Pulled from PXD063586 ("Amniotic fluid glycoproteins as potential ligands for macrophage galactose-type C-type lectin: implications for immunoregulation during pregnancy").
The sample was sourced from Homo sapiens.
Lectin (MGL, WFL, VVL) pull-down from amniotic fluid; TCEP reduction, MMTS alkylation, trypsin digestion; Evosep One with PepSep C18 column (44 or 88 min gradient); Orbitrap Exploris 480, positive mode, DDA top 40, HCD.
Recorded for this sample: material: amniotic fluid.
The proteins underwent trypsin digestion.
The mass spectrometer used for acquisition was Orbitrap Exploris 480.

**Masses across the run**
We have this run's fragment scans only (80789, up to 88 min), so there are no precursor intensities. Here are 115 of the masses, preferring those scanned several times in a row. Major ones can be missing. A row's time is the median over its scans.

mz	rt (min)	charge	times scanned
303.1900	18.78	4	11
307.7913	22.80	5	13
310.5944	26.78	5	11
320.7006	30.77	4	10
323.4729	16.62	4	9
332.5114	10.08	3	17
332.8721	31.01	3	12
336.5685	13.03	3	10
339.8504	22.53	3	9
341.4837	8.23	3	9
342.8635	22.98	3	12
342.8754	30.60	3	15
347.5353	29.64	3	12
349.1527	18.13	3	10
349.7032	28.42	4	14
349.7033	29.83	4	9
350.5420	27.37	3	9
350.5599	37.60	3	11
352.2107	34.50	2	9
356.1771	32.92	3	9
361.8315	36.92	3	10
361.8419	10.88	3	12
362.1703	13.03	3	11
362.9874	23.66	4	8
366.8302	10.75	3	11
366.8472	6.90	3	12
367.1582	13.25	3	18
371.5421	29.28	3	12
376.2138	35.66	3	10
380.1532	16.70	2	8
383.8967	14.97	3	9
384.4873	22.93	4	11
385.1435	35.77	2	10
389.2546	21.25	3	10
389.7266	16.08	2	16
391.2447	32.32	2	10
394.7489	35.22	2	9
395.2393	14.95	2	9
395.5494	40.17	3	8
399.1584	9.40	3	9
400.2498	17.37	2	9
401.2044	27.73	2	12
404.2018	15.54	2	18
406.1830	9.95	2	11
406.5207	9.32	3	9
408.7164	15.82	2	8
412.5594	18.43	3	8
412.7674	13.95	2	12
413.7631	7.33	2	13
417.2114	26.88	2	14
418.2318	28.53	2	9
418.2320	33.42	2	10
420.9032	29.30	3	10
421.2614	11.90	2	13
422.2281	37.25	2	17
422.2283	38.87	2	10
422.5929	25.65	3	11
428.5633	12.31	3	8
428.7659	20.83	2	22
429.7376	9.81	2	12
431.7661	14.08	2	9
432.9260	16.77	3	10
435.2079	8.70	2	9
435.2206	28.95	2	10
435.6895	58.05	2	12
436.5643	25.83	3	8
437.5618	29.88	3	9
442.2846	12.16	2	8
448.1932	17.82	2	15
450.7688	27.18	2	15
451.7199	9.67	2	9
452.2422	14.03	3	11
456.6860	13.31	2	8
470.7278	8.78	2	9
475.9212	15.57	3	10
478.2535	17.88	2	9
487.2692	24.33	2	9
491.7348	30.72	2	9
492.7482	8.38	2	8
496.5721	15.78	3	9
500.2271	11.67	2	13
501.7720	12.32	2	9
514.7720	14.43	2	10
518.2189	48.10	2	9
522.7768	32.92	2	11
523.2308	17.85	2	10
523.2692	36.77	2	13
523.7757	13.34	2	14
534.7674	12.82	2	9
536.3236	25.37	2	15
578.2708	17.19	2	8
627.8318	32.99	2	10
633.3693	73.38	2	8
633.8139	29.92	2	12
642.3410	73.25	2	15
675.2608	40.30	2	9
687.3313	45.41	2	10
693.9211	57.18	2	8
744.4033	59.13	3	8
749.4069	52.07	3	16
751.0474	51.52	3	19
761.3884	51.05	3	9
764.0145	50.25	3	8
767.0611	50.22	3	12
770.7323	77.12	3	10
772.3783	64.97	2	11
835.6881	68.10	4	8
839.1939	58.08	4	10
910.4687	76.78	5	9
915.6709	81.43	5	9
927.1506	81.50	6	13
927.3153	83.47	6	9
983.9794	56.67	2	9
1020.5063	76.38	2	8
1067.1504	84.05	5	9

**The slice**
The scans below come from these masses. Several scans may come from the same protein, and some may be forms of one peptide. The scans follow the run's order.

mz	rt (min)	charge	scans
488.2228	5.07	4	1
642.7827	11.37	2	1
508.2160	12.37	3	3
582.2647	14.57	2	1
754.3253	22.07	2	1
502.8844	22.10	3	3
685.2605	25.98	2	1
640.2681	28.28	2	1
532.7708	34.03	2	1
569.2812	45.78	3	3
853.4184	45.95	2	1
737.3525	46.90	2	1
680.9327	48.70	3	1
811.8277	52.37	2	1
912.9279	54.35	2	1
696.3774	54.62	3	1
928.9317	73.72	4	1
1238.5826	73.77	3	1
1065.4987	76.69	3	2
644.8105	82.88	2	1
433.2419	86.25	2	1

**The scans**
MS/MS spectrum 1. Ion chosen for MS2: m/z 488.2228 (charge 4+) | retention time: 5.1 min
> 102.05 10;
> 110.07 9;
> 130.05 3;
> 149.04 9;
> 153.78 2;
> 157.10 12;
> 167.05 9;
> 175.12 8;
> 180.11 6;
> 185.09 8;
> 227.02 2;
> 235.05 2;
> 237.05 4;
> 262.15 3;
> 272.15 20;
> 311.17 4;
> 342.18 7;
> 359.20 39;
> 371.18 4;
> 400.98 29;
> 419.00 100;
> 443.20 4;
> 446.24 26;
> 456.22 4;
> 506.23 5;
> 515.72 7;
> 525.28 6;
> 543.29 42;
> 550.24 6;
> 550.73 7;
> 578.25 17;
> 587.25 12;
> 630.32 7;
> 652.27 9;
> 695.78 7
Possible identities: {"Q(+0.98)SLGHGQHGSGSGQ(+0.98)SPSPSR": "30%", "Q(+0.98)SLGHGQ(+0.98)HGSGSGQSPSPSR": "25%", "QSLGHGQ(+0.98)HGSGSGQ(+0.98)SPSPSR": "25%"}
Ion assignments, assuming the first: 102.05 = a1; 110.07 = imm(H); 157.10 = int(SP-CO); 175.12 = y1; 180.11 = y3^2; 185.09 = int(SP); 262.15 = y2; 272.15 = y5^2; 342.18 = y3-NH3; 359.20 = y3; 371.18 = y7-H2O^2; 443.20 = b9-H2O^2; 446.24 = y4; 506.23 = b5-H2O; 515.72 = b11-NH3^2; 525.28 = y5-H2O; 543.29 = y5; 587.25 = b13-H2O^2; 630.32 = y6; 652.27 = b14-NH3^2; 695.78 = b15-NH3^2

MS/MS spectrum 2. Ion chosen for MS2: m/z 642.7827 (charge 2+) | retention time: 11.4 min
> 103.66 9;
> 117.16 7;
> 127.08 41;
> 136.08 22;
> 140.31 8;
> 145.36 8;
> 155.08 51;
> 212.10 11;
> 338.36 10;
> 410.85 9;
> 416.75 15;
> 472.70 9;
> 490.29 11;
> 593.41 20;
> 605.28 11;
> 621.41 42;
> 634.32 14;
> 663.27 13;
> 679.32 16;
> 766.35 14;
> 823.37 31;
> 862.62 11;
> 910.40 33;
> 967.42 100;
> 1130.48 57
Possible identities: {"GPYGSGSGWSSSR": "99%"}
Ion assignments: 127.08 = a2; 136.08 = imm(Y); 155.08 = b2; 663.27 = b8; 679.32 = y6; 766.35 = y7; 823.37 = y8; 910.40 = y9; 967.42 = y10; 1130.48 = y11

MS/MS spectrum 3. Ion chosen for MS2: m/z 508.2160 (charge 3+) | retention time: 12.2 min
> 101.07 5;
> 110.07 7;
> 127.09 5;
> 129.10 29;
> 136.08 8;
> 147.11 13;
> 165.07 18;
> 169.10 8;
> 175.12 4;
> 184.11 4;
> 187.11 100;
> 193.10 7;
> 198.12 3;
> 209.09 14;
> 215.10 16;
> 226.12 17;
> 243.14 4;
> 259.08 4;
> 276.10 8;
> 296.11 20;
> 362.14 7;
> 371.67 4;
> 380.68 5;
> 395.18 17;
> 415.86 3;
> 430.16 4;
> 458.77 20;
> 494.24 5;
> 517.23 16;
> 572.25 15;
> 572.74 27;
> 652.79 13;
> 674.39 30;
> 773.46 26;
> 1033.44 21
Possible identities: {"DVM(+15.99)QGTDEHVVC(+45.99)K": "99%"}
Ion assignments: 101.07 = imm(Q); 110.07 = imm(H); 129.10 = y1-H2O; 147.11 = y1; 187.11 = a2; 215.10 = b2; 276.10 = int(M(+15.99)Q); 296.11 = y2; 362.14 = b3; 371.67 = y6-H2O^2; 380.68 = y6^2; 395.18 = y3; 517.23 = y9^2; 572.25 = y10-H2O^2; 572.74 = y10-NH3^2; 1033.44 = y9

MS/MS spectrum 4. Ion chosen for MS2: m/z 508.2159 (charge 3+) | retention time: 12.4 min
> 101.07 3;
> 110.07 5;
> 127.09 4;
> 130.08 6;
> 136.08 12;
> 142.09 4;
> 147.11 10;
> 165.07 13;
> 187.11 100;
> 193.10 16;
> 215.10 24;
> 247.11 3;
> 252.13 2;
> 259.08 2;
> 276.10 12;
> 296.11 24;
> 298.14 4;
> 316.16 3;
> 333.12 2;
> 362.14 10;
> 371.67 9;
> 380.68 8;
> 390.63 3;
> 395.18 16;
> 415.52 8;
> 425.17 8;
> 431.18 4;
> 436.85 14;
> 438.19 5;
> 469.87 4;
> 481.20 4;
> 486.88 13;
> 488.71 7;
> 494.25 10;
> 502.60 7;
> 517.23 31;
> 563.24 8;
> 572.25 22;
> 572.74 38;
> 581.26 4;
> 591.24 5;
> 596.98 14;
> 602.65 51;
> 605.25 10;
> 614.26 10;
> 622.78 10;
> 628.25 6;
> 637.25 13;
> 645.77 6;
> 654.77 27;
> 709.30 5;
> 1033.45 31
The same precursor as scan 3 and at about the same time. Shared peaks include that scan's b2, b3, y1, y2, y3, y6^2, y9 and y9^2.
Possible identities: {"DVM(+15.99)QGTDEHVVC(+45.99)K": "99%"}
Ion assignments: 101.07 = imm(Q); 110.07 = imm(H); 147.11 = y1; 187.11 = a2; 215.10 = b2; 247.11 = int(VM(+15.99)); 276.10 = int(M(+15.99)Q); 296.11 = y2; 316.16 = y5^2; 333.12 = int(M(+15.99)QG); 362.14 = b3; 371.67 = y6-H2O^2; 380.68 = y6^2; 395.18 = y3; 436.85 = y11^3; 438.19 = y7^2; 469.87 = y12^3; 481.20 = int(DEHV); 486.88 = p-CH4SO^3; 488.71 = y8^2; 494.25 = y4; 517.23 = y9^2; 572.25 = y10-H2O^2; 572.74 = y10-NH3^2; 581.26 = y10^2; 622.78 = y11-CH4SO^2; 645.77 = y11-H2O^2; 654.77 = y11^2; 1033.45 = y9

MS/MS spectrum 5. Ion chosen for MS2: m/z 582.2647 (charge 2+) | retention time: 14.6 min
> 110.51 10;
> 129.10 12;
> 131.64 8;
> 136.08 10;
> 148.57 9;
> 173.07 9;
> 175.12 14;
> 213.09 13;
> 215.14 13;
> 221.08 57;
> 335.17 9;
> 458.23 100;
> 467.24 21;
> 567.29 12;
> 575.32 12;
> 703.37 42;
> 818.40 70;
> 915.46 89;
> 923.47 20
Possible identities: {"C(+45.99)VPDQDTAIR": "99%"}
Ion assignments: 175.12 = y1; 213.09 = int(PD); 221.08 = a2; 458.23 = y8^2; 575.32 = y5; 703.37 = y6; 818.40 = y7; 915.46 = y8

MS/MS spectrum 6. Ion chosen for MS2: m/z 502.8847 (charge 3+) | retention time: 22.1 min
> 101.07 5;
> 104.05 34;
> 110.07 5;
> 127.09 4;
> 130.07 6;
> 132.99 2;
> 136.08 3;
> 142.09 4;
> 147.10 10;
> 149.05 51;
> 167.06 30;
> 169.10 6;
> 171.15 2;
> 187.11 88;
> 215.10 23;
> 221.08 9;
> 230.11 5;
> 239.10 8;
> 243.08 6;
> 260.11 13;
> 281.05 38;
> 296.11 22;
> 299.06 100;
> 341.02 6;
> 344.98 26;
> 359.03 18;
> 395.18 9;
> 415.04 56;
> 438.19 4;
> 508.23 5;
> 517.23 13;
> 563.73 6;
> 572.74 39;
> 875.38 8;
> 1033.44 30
Compared with scan 4, this peptide measures about 15.99 Da lighter. Recurring here: that scan's b2, y2, y3, y7^2, y9 and y9^2.
Possible identities: {"DVMQGTDEHVVC(+45.99)K": "90%"}
Ion assignments: 101.07 = imm(Q); 104.05 = imm(M); 110.07 = imm(H); 187.11 = a2; 215.10 = b2; 260.11 = int(MQ); 296.11 = y2; 395.18 = y3; 438.19 = y7^2; 508.23 = y9-H2O^2; 517.23 = y9^2; 572.74 = y10-NH3^2; 875.38 = y7; 1033.44 = y9

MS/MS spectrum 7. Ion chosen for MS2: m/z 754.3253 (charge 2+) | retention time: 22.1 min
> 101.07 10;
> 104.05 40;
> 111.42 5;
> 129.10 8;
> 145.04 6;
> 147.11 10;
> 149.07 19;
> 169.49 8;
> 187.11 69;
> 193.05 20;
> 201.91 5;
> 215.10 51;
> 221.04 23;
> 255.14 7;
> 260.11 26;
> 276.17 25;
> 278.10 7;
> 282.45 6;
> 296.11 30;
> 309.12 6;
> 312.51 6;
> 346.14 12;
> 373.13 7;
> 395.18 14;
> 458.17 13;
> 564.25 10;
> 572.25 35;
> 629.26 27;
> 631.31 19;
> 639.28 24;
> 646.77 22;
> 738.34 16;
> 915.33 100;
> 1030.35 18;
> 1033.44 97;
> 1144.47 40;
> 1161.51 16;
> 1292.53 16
Possible identities: {"DVMQGTDEHVVC(+45.99)K picked at isotope +1": "99%"}
Ion assignments: 101.07 = imm(Q); 104.05 = imm(M); 129.10 = y1-H2O; 147.11 = y1; 187.11 = a2; 215.10 = b2; 260.11 = int(MQ); 278.10 = y2-H2O; 296.11 = y2; 346.14 = b3; 395.18 = y3; 572.25 = y10-H2O^2; 631.31 = y5; 646.77 = y11^2; 1033.44 = y9; 1144.47 = y10-NH3; 1161.51 = y10; 1292.53 = y11

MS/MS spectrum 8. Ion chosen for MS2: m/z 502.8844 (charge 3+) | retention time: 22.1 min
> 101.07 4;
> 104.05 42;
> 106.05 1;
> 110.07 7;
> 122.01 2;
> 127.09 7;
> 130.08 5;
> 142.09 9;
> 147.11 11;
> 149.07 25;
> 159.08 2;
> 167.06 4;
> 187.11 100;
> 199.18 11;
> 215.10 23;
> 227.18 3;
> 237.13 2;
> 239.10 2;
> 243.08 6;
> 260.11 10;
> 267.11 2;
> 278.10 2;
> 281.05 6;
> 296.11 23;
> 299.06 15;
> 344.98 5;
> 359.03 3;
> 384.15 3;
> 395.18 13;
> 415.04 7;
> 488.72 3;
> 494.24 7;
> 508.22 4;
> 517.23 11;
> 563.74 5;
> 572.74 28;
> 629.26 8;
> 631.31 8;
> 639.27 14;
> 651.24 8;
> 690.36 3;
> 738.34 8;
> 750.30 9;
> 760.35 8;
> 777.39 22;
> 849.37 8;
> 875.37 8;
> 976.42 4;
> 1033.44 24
Same precursor as scan 6 and at about the same time. Recurring here: scan 6's b2, y2, y3, y7, y9 and y9^2.
Possible identities: {"DVMQGTDEHVVC(+45.99)K": "99%"}
Ion assignments: 101.07 = imm(Q); 104.05 = imm(M); 110.07 = imm(H); 147.11 = y1; 159.08 = int(GT); 187.11 = a2; 215.10 = b2; 237.13 = int(HV); 260.11 = int(MQ); 267.11 = int(EH); 278.10 = y2-H2O; 296.11 = y2; 395.18 = y3; 488.72 = y8^2; 494.24 = y4; 508.22 = y9-H2O^2; 517.23 = y9^2; 572.74 = y10-NH3^2; 631.31 = y5; 760.35 = y6; 875.37 = y7; 976.42 = y8; 1033.44 = y9

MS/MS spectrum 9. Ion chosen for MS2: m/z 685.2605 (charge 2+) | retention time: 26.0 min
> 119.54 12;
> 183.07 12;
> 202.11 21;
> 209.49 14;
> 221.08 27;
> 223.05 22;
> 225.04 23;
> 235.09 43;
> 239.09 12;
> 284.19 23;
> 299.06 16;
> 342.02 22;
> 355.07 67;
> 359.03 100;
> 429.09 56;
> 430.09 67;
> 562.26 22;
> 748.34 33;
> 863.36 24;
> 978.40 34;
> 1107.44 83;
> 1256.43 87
Possible identities: {"IC(+45.99)EDDWNSGER": "99%"}
Ion assignments: 235.09 = a2; 562.26 = y5; 748.34 = y6; 863.36 = y7; 978.40 = y8; 1107.44 = y9; 1256.43 = y10

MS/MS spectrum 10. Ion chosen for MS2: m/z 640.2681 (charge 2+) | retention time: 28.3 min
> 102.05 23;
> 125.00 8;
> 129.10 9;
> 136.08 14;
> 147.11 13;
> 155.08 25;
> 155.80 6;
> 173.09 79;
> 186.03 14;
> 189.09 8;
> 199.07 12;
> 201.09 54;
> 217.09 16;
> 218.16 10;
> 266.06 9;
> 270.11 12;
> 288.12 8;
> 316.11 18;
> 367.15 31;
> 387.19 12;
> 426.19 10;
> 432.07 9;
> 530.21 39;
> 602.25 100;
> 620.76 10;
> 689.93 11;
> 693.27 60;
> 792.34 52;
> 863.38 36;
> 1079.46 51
Possible identities: {"AEDTAVYYC(+45.99)AK": "99%"}
Ion assignments: 102.05 = imm(E); 129.10 = y1-H2O; 136.08 = imm(Y); 147.11 = y1; 173.09 = a2; 201.09 = b2; 288.12 = a3; 316.11 = b3; 367.15 = y3; 387.19 = int(DTAV); 530.21 = y4; 693.27 = y5; 792.34 = y6; 863.38 = y7; 1079.46 = y9

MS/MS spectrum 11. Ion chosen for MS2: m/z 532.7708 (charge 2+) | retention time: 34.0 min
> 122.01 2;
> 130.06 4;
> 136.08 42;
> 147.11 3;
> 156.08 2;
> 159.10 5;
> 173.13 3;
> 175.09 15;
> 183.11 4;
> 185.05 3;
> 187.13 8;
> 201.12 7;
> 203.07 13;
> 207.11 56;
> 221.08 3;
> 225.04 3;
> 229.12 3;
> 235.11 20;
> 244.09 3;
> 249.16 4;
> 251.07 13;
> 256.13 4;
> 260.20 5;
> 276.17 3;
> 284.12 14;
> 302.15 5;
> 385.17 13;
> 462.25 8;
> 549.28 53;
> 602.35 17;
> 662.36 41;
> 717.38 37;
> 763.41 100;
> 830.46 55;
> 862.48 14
Possible identities: {"DSVTISWTR": "99%"}
Ion assignments: 173.13 = int(VT-CO); 183.11 = int(VT-H2O); 185.05 = b2-H2O; 201.12 = int(VT); 203.07 = b2; 276.17 = y2; 284.12 = b3-H2O; 385.17 = b4-H2O; 462.25 = y3; 549.28 = y4; 662.36 = y5; 763.41 = y6; 862.48 = y7

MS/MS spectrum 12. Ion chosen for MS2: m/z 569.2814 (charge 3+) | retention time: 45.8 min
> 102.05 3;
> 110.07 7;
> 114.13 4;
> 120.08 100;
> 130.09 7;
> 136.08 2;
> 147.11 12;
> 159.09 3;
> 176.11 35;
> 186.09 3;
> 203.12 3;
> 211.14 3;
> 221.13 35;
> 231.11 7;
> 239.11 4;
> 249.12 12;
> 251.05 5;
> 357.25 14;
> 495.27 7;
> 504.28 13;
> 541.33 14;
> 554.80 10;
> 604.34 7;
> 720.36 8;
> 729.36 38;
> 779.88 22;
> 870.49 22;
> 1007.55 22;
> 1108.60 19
Possible identities: {"FTC(+45.99)TVTHTDLPSPLK": "99%"}
Ion assignments: 110.07 = imm(H); 120.08 = imm(F); 130.09 = y1-NH3; 147.11 = y1; 211.14 = int(LP); 221.13 = a2; 231.11 = b2-H2O; 239.11 = int(TH); 249.12 = b2; 357.25 = y3; 495.27 = y9-H2O^2; 504.28 = y9^2; 554.80 = y10^2; 604.34 = y11^2; 720.36 = y13-H2O^2; 729.36 = y13^2; 779.88 = y14^2; 870.49 = y8; 1007.55 = y9; 1108.60 = y10

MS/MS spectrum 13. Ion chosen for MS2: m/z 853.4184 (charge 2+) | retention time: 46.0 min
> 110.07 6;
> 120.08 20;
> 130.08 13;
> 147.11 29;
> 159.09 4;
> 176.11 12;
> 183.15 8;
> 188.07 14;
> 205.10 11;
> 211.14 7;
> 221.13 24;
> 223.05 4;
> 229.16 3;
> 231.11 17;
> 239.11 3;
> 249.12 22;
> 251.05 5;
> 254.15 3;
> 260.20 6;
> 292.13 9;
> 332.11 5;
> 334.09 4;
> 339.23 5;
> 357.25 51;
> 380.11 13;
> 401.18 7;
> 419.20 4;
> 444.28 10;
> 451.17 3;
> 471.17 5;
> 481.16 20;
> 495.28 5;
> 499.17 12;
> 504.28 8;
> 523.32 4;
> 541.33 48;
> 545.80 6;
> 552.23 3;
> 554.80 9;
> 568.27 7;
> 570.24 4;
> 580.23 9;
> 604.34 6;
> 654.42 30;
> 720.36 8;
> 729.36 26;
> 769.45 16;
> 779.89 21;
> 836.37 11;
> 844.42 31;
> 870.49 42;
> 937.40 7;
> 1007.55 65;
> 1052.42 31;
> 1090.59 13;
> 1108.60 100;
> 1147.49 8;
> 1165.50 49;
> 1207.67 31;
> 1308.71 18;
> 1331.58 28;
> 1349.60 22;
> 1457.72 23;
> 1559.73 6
The same neutral mass as scan 12, in a different charge state and at about the same time. Shared peaks include that scan's y8, y9, y9^2, y10, y10^2, y11^2, y13^2 and y14^2.
Possible identities: {"FTC(+45.99)TVTHTDLPSPLK": "99%"}
Ion assignments: 110.07 = imm(H); 120.08 = imm(F); 147.11 = y1; 183.15 = int(LP-CO); 211.14 = int(LP); 221.13 = a2; 231.11 = b2-H2O; 239.11 = int(TH); 249.12 = b2; 260.20 = y2; 357.25 = y3; 380.11 = b3-H2O; 444.28 = y4; 451.17 = int(TC(+45.99)TV); 471.17 = a4; 481.16 = b4-H2O; 495.28 = y9-H2O^2; 499.17 = b4; 504.28 = y9^2; 523.32 = y5-H2O; 541.33 = y5; 545.80 = y10-H2O^2; 554.80 = y10^2; 580.23 = b5-H2O; 604.34 = y11^2; 654.42 = y6; 720.36 = y13-H2O^2; 729.36 = y13^2; 769.45 = y7; 779.89 = y14^2; 844.42 = p-H2O^2; 870.49 = y8; 937.40 = b8; 1007.55 = y9; 1052.42 = b9; 1090.59 = y10-H2O; 1108.60 = y10; 1147.49 = b10-H2O; 1165.50 = b10; 1207.67 = y11; 1308.71 = y12; 1331.58 = b12-H2O; 1349.60 = b12; 1457.72 = y13; 1559.73 = b14

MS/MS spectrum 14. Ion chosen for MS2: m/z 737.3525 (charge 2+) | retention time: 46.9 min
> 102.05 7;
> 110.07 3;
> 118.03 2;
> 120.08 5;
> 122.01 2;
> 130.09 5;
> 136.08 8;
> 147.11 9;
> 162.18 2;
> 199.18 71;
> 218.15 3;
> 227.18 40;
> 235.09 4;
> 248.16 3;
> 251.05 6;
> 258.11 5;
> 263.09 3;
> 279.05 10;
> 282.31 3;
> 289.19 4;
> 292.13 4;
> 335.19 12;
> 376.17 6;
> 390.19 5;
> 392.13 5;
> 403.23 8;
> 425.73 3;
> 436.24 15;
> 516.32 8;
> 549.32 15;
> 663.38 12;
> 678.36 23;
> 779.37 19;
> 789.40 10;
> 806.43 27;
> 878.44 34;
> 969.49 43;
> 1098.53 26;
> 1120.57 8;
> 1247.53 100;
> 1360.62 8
Possible identities: {"LLC(+45.99)EYQELTSTK": "99%"}
Ion assignments: 102.05 = imm(E); 130.09 = y1-NH3; 136.08 = imm(Y); 147.11 = y1; 199.18 = a2; 227.18 = b2; 235.09 = int(LC(+45.99)-CO); 248.16 = y2; 251.05 = int(C(+45.99)E-CO); 258.11 = int(QE); 263.09 = int(LC(+45.99)); 279.05 = int(C(+45.99)E); 292.13 = int(YQ); 335.19 = y3; 376.17 = b3; 392.13 = int(LC(+45.99)E); 436.24 = y4; 549.32 = y5; 678.36 = y6; 789.40 = y7-NH3; 806.43 = y7; 969.49 = y8; 1098.53 = y9; 1247.53 = y10; 1360.62 = y11
Apparently also in the isolation window: LGEHNIDVLEGNEQFINAAK/3 at m/z 737.71, with 218.15 = y2; 289.19 = y3; 403.23 = y4; 516.32 = y5; 663.38 = y6; 779.37 = b7; 878.44 = b8

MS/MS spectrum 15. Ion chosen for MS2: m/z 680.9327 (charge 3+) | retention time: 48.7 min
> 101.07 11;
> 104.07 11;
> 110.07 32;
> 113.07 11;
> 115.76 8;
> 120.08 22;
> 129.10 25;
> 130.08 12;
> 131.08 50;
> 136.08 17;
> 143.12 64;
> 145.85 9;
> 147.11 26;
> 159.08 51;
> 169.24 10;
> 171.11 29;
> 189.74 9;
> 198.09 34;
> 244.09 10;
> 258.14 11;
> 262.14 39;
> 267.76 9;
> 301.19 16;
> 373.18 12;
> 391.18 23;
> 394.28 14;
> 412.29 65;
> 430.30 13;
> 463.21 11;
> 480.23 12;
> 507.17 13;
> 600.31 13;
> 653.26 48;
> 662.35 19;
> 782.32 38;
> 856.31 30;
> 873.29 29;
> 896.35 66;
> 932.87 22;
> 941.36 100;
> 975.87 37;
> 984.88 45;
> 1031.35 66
Possible identities: {"ASGLGDHC(+45.99)EDINEC(+45.99)LEDK picked at isotope +1": "99%"}
Ion assignments: 110.07 = imm(H); 129.10 = y1-H2O; 131.08 = a2; 143.12 = int(GL-CO); 147.11 = y1; 171.11 = int(GL); 198.09 = b3-H2O; 244.09 = int(NE); 258.14 = int(SGL); 262.14 = y2; 373.18 = y3-H2O; 391.18 = y3; 507.17 = b10-H2O^2; 653.26 = y5; 856.31 = y14^2; 896.35 = y7; 941.36 = y16^2; 975.87 = y17-H2O^2; 984.88 = y17^2; 1031.35 = b10

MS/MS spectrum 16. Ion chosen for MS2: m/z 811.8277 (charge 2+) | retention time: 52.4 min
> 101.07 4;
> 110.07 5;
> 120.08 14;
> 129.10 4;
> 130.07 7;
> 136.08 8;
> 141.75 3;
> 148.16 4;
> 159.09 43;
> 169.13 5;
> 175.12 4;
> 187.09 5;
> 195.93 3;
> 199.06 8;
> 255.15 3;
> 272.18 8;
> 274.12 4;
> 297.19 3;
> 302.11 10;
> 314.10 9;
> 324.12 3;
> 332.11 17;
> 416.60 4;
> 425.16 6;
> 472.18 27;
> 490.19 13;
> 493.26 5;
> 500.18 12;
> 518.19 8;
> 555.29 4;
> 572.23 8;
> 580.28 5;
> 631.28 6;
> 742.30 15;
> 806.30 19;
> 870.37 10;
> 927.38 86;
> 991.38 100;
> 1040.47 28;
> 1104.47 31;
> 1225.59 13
Possible identities: {"ESDWLGQSM(+15.99)FTC(+45.99)R picked at isotope +1": "99%"}
Ion assignments: 101.07 = imm(Q); 120.08 = imm(F); 159.09 = imm(W); 175.12 = y1; 314.10 = b3-H2O; 324.12 = y2; 332.11 = b3; 425.16 = y3; 490.19 = a4; 500.18 = b4-H2O; 518.19 = b4; 572.23 = y4; 631.28 = b5; 742.30 = y6-CH4SO; 806.30 = y6; 870.37 = y7-CH4SO; 927.38 = y8-CH4SO; 991.38 = y8; 1040.47 = y9-CH4SO; 1104.47 = y9

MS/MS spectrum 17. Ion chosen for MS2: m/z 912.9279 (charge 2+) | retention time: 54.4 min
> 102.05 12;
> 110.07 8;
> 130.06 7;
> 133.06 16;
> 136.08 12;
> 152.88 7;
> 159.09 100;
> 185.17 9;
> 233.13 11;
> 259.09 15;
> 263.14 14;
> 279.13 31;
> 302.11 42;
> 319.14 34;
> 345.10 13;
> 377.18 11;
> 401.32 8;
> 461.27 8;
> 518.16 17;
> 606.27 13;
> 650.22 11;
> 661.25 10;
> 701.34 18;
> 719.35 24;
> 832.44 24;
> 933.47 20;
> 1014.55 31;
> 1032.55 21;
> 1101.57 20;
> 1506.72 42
Possible identities: {"YFAHSILTVSEEEWN": "99%"}
Ion assignments: 102.05 = imm(E); 110.07 = imm(H); 133.06 = y1; 136.08 = imm(Y); 159.09 = imm(W); 259.09 = int(EE); 302.11 = y2-NH3; 319.14 = y2; 606.27 = b5; 701.34 = b6-H2O; 719.35 = b6; 832.44 = b7; 933.47 = b8; 1014.55 = b9-H2O; 1032.55 = b9; 1101.57 = b10-H2O; 1506.72 = b13

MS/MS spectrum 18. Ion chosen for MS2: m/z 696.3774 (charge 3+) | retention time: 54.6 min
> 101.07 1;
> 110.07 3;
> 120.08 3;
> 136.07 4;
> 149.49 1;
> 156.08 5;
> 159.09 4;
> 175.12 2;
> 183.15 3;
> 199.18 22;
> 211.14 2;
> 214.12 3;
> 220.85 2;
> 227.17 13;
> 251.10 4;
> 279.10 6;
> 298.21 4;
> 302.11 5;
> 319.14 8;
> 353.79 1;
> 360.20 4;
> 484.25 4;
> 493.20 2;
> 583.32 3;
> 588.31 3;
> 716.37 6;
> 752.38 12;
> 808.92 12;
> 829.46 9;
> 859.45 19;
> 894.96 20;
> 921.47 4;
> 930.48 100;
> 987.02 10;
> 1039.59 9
Possible identities: unassigned

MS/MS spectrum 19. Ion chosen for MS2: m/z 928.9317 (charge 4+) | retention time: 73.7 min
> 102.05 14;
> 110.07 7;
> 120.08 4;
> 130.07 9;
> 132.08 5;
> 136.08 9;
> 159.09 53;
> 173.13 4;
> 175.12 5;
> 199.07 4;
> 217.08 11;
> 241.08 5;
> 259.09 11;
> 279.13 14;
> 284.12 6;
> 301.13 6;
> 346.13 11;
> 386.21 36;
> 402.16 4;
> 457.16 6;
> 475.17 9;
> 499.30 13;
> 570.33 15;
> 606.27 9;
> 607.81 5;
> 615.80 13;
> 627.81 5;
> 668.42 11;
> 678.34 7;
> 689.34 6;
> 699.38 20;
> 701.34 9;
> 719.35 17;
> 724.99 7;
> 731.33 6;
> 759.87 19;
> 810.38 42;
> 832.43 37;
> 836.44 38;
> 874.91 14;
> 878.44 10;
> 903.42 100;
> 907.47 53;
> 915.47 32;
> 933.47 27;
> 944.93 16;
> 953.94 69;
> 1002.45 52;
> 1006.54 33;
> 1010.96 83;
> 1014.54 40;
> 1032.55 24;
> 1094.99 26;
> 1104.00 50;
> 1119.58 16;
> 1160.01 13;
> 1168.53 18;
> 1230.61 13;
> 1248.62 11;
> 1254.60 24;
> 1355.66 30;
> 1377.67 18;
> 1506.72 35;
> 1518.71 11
Relative to scan 17, this peptide measures about 1887.86 Da heavier. Shared peaks include scan 17's b5, b6, b7, b8, b9 and b13.
Possible identities: {"YFAHSILTVSEEEWNTGETYTC(+45.99)VVAHEALPNR": "99%"}
Ion assignments: 102.05 = imm(E); 110.07 = imm(H); 120.08 = imm(F); 136.08 = imm(Y); 159.09 = imm(W); 175.12 = y1; 199.07 = int(SE-H2O); 217.08 = int(SE); 241.08 = int(EE-H2O); 259.09 = int(EE); 301.13 = int(WN); 346.13 = int(SEE); 386.21 = y3; 402.16 = int(NTGE); 475.17 = int(SEEE); 499.30 = y4; 570.33 = y5; 606.27 = b5; 615.80 = b11-H2O^2; 627.81 = y11^2; 678.34 = y12^2; 689.34 = b12^2; 699.38 = y6; 701.34 = b6-H2O; 719.35 = b6; 759.87 = y13^2; 810.38 = y14^2; 832.43 = b7; 836.44 = y7; 874.91 = y15^2; 903.42 = y16^2; 907.47 = y8; 915.47 = b8-H2O; 933.47 = b8; 944.93 = y17-H2O^2; 953.94 = y17^2; 1002.45 = y18-NH3^2; 1006.54 = y9; 1010.96 = y18^2; 1014.54 = b9-H2O; 1032.55 = b9; 1094.99 = y19-H2O^2; 1104.00 = y19^2; 1119.58 = b10; 1160.01 = y20-NH3^2; 1168.53 = y20^2; 1230.61 = b11-H2O; 1248.62 = b11; 1254.60 = y11; 1355.66 = y12; 1377.67 = b12; 1506.72 = b13; 1518.71 = y13

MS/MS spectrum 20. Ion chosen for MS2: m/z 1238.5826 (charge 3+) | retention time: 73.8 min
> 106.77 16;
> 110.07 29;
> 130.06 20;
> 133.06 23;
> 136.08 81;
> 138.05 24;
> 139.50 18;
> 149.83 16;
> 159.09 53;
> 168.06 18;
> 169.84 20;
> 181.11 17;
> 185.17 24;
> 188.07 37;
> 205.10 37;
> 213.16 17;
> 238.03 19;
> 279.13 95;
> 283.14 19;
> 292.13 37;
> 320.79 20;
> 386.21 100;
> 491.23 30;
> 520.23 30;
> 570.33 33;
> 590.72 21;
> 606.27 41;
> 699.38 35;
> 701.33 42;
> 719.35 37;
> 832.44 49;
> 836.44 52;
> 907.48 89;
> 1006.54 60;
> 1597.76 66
Possible identities: {"YFAHSILTVSEEEWNTGETYTC(+45.99)VVAHEALPNR picked at isotope +1": "90%"}
Ion assignments: 110.07 = imm(H); 136.08 = imm(Y); 159.09 = imm(W); 283.14 = a2; 386.21 = y3; 570.33 = y5; 606.27 = b5; 699.38 = y6; 719.35 = b6; 832.44 = b7; 836.44 = y7; 907.48 = y8; 1006.54 = y9; 1597.76 = y28^2

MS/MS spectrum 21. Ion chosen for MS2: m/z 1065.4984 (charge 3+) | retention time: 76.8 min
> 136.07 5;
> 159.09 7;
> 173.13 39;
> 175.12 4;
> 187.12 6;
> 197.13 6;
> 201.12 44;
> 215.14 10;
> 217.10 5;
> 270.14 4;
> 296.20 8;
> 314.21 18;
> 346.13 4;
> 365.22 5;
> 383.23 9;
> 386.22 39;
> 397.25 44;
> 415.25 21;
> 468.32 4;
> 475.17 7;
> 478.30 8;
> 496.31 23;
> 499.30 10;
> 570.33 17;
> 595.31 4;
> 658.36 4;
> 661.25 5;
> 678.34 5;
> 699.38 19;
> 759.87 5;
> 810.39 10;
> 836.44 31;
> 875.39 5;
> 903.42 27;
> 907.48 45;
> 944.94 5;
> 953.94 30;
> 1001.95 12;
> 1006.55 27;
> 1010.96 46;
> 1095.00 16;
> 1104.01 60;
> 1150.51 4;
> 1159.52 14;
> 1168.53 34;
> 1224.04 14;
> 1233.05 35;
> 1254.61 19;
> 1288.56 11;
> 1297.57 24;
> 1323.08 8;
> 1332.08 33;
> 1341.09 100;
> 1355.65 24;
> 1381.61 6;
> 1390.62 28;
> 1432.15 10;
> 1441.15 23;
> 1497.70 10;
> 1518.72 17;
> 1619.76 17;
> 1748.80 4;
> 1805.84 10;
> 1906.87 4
Compared with scan 19, this peptide measures about 518.22 Da lighter. The peaks in common include scan 19's y13, y13^2, y14^2, y16^2, y17^2, y18^2, y19^2 and y20^2. Moved by the same mass: that scan's b6 to 201.12 (b2 here), b7 to 314.21 (b3 here), b8 to 415.25 (b4 here).
Possible identities: {"SILTVSEEEWNTGETYTC(+45.99)VVAHEALPNR": "99%"}
Ion assignments: 136.07 = imm(Y); 159.09 = imm(W); 173.13 = a2; 175.12 = y1; 197.13 = int(LT-H2O); 201.12 = b2; 215.14 = int(LT); 296.20 = b3-H2O; 314.21 = b3; 346.13 = int(SEE); 386.22 = y3; 397.25 = b4-H2O; 415.25 = b4; 475.17 = int(SEEE); 496.31 = b5-H2O; 499.30 = y4; 570.33 = y5; 678.34 = y12^2; 699.38 = y6; 759.87 = y13^2; 810.39 = y14^2; 836.44 = y7; 903.42 = y16^2; 907.48 = y8; 944.94 = y17-H2O^2; 953.94 = y17^2; 1001.95 = y18-H2O^2; 1006.55 = y9; 1010.96 = y18^2; 1095.00 = y19-H2O^2; 1104.01 = y19^2; 1159.52 = y20-H2O^2; 1168.53 = y20^2; 1224.04 = y21-H2O^2; 1233.05 = y21^2; 1254.61 = y11; 1288.56 = y22-H2O^2; 1297.57 = y22^2; 1332.08 = y23-H2O^2; 1341.09 = y23^2; 1355.65 = y12; 1381.61 = y24-H2O^2; 1390.62 = y24^2; 1432.15 = y25-H2O^2; 1441.15 = y25^2; 1497.70 = y26^2; 1518.72 = y13; 1619.76 = y14; 1748.80 = y15; 1805.84 = y16; 1906.87 = y17

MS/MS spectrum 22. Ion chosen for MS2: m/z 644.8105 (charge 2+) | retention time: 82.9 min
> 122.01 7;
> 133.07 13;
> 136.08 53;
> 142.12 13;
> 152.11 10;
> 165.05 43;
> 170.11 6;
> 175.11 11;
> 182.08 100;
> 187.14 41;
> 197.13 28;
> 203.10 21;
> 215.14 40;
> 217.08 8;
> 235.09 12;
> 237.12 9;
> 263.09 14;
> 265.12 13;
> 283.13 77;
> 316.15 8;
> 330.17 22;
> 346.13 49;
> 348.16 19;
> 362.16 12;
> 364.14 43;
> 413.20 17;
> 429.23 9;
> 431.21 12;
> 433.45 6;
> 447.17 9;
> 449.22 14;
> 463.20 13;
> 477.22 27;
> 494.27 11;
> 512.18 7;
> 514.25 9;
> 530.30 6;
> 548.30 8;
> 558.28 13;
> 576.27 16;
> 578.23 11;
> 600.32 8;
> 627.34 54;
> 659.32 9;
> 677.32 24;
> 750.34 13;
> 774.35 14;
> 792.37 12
Possible identities: {"LTC(+45.99)LVTDLTTY": "99%"}
Ion assignments: 136.08 = imm(Y); 175.11 = int(TT-CO); 182.08 = y1; 187.14 = a2; 197.13 = b2-H2O; 203.10 = int(TT); 215.14 = b2; 217.08 = int(TD); 235.09 = int(C(+45.99)L-CO); 263.09 = int(C(+45.99)L); 265.12 = y2-H2O; 283.13 = y2; 316.15 = int(VTD); 330.17 = int(TDL); 346.13 = b3-H2O; 362.16 = int(C(+45.99)LV); 364.14 = b3; 431.21 = int(TDLT); 449.22 = a4; 463.20 = int(TC(+45.99)LV); 477.22 = b4; 558.28 = b5-H2O; 659.32 = b6-H2O; 774.35 = b7-H2O; 792.37 = b7

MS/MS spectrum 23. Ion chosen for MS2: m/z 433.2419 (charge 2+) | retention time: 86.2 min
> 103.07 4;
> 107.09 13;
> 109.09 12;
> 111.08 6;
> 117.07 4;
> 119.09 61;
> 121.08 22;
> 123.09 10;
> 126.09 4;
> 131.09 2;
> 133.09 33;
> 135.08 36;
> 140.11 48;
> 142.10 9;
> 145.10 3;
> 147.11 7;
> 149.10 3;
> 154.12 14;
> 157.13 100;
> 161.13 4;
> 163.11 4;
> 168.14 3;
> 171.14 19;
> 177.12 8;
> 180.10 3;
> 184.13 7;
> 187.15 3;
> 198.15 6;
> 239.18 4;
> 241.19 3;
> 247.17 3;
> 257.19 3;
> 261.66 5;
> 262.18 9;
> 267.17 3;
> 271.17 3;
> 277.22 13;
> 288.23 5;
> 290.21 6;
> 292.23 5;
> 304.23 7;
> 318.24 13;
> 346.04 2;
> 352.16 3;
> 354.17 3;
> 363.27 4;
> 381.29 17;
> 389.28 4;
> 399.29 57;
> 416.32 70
Possible identities: unidentified

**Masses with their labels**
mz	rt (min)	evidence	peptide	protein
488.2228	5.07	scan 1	Q(+0.98)SLGHGQHGSGSGQ(+0.98)SPSPSR (only a guess)	HRNR, a contaminant, if the peptide is right
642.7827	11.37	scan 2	GPYGSGSGWSSSR	HRNR, a contaminant
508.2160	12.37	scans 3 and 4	DVM(+15.99)QGTDEHVVC(+45.99)K	IGHM
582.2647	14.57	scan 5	C(+45.99)VPDQDTAIR	IGHM (or a close relative)
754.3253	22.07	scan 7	DVMQGTDEHVVC(+45.99)K picked at isotope +1	IGHM
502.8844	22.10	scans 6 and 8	DVMQGTDEHVVC(+45.99)K	IGHM
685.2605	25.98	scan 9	IC(+45.99)EDDWNSGER	IGHM
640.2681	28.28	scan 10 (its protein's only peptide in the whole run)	AEDTAVYYC(+45.99)AK	IGHV3-30-5 (or a close relative) (rests on one peptide)
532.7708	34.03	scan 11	DSVTISWTR	IGHM (or a close relative)
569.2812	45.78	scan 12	FTC(+45.99)TVTHTDLPSPLK	IGHM (or a close relative)
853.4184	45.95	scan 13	FTC(+45.99)TVTHTDLPSPLK	IGHM (or a close relative)
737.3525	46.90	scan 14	LLC(+45.99)EYQELTSTK	KRT78 (or a close relative), a contaminant
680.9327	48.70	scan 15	ASGLGDHC(+45.99)EDINEC(+45.99)LEDK picked at isotope +1	LTBP1
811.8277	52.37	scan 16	ESDWLGQSM(+15.99)FTC(+45.99)R picked at isotope +1	IGHM
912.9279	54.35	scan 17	YFAHSILTVSEEEWN	IGHM (or a close relative)
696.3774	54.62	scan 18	no label	-
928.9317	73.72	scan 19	YFAHSILTVSEEEWNTGETYTC(+45.99)VVAHEALPNR	IGHM
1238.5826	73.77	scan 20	YFAHSILTVSEEEWNTGETYTC(+45.99)VVAHEALPNR picked at isotope +1	IGHM
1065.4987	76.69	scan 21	SILTVSEEEWNTGETYTC(+45.99)VVAHEALPNR	IGHM
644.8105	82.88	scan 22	LTC(+45.99)LVTDLTTY	IGHM (or a close relative)
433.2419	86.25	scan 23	no label	-

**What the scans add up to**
- Scans 3, 4, 5, 6, 7, 8, 9, 11, 12, 13, 16, 17, 19, 20, 21 and 22: 10 peptides of Immunoglobulin heavy constant mu (IGHM, P01871). These scans cover residues 77-89, 186-198, 214-223, 242-261, 290-315 and 392-423 of its 474 residues. 5 of the peptides could also come from a close relative.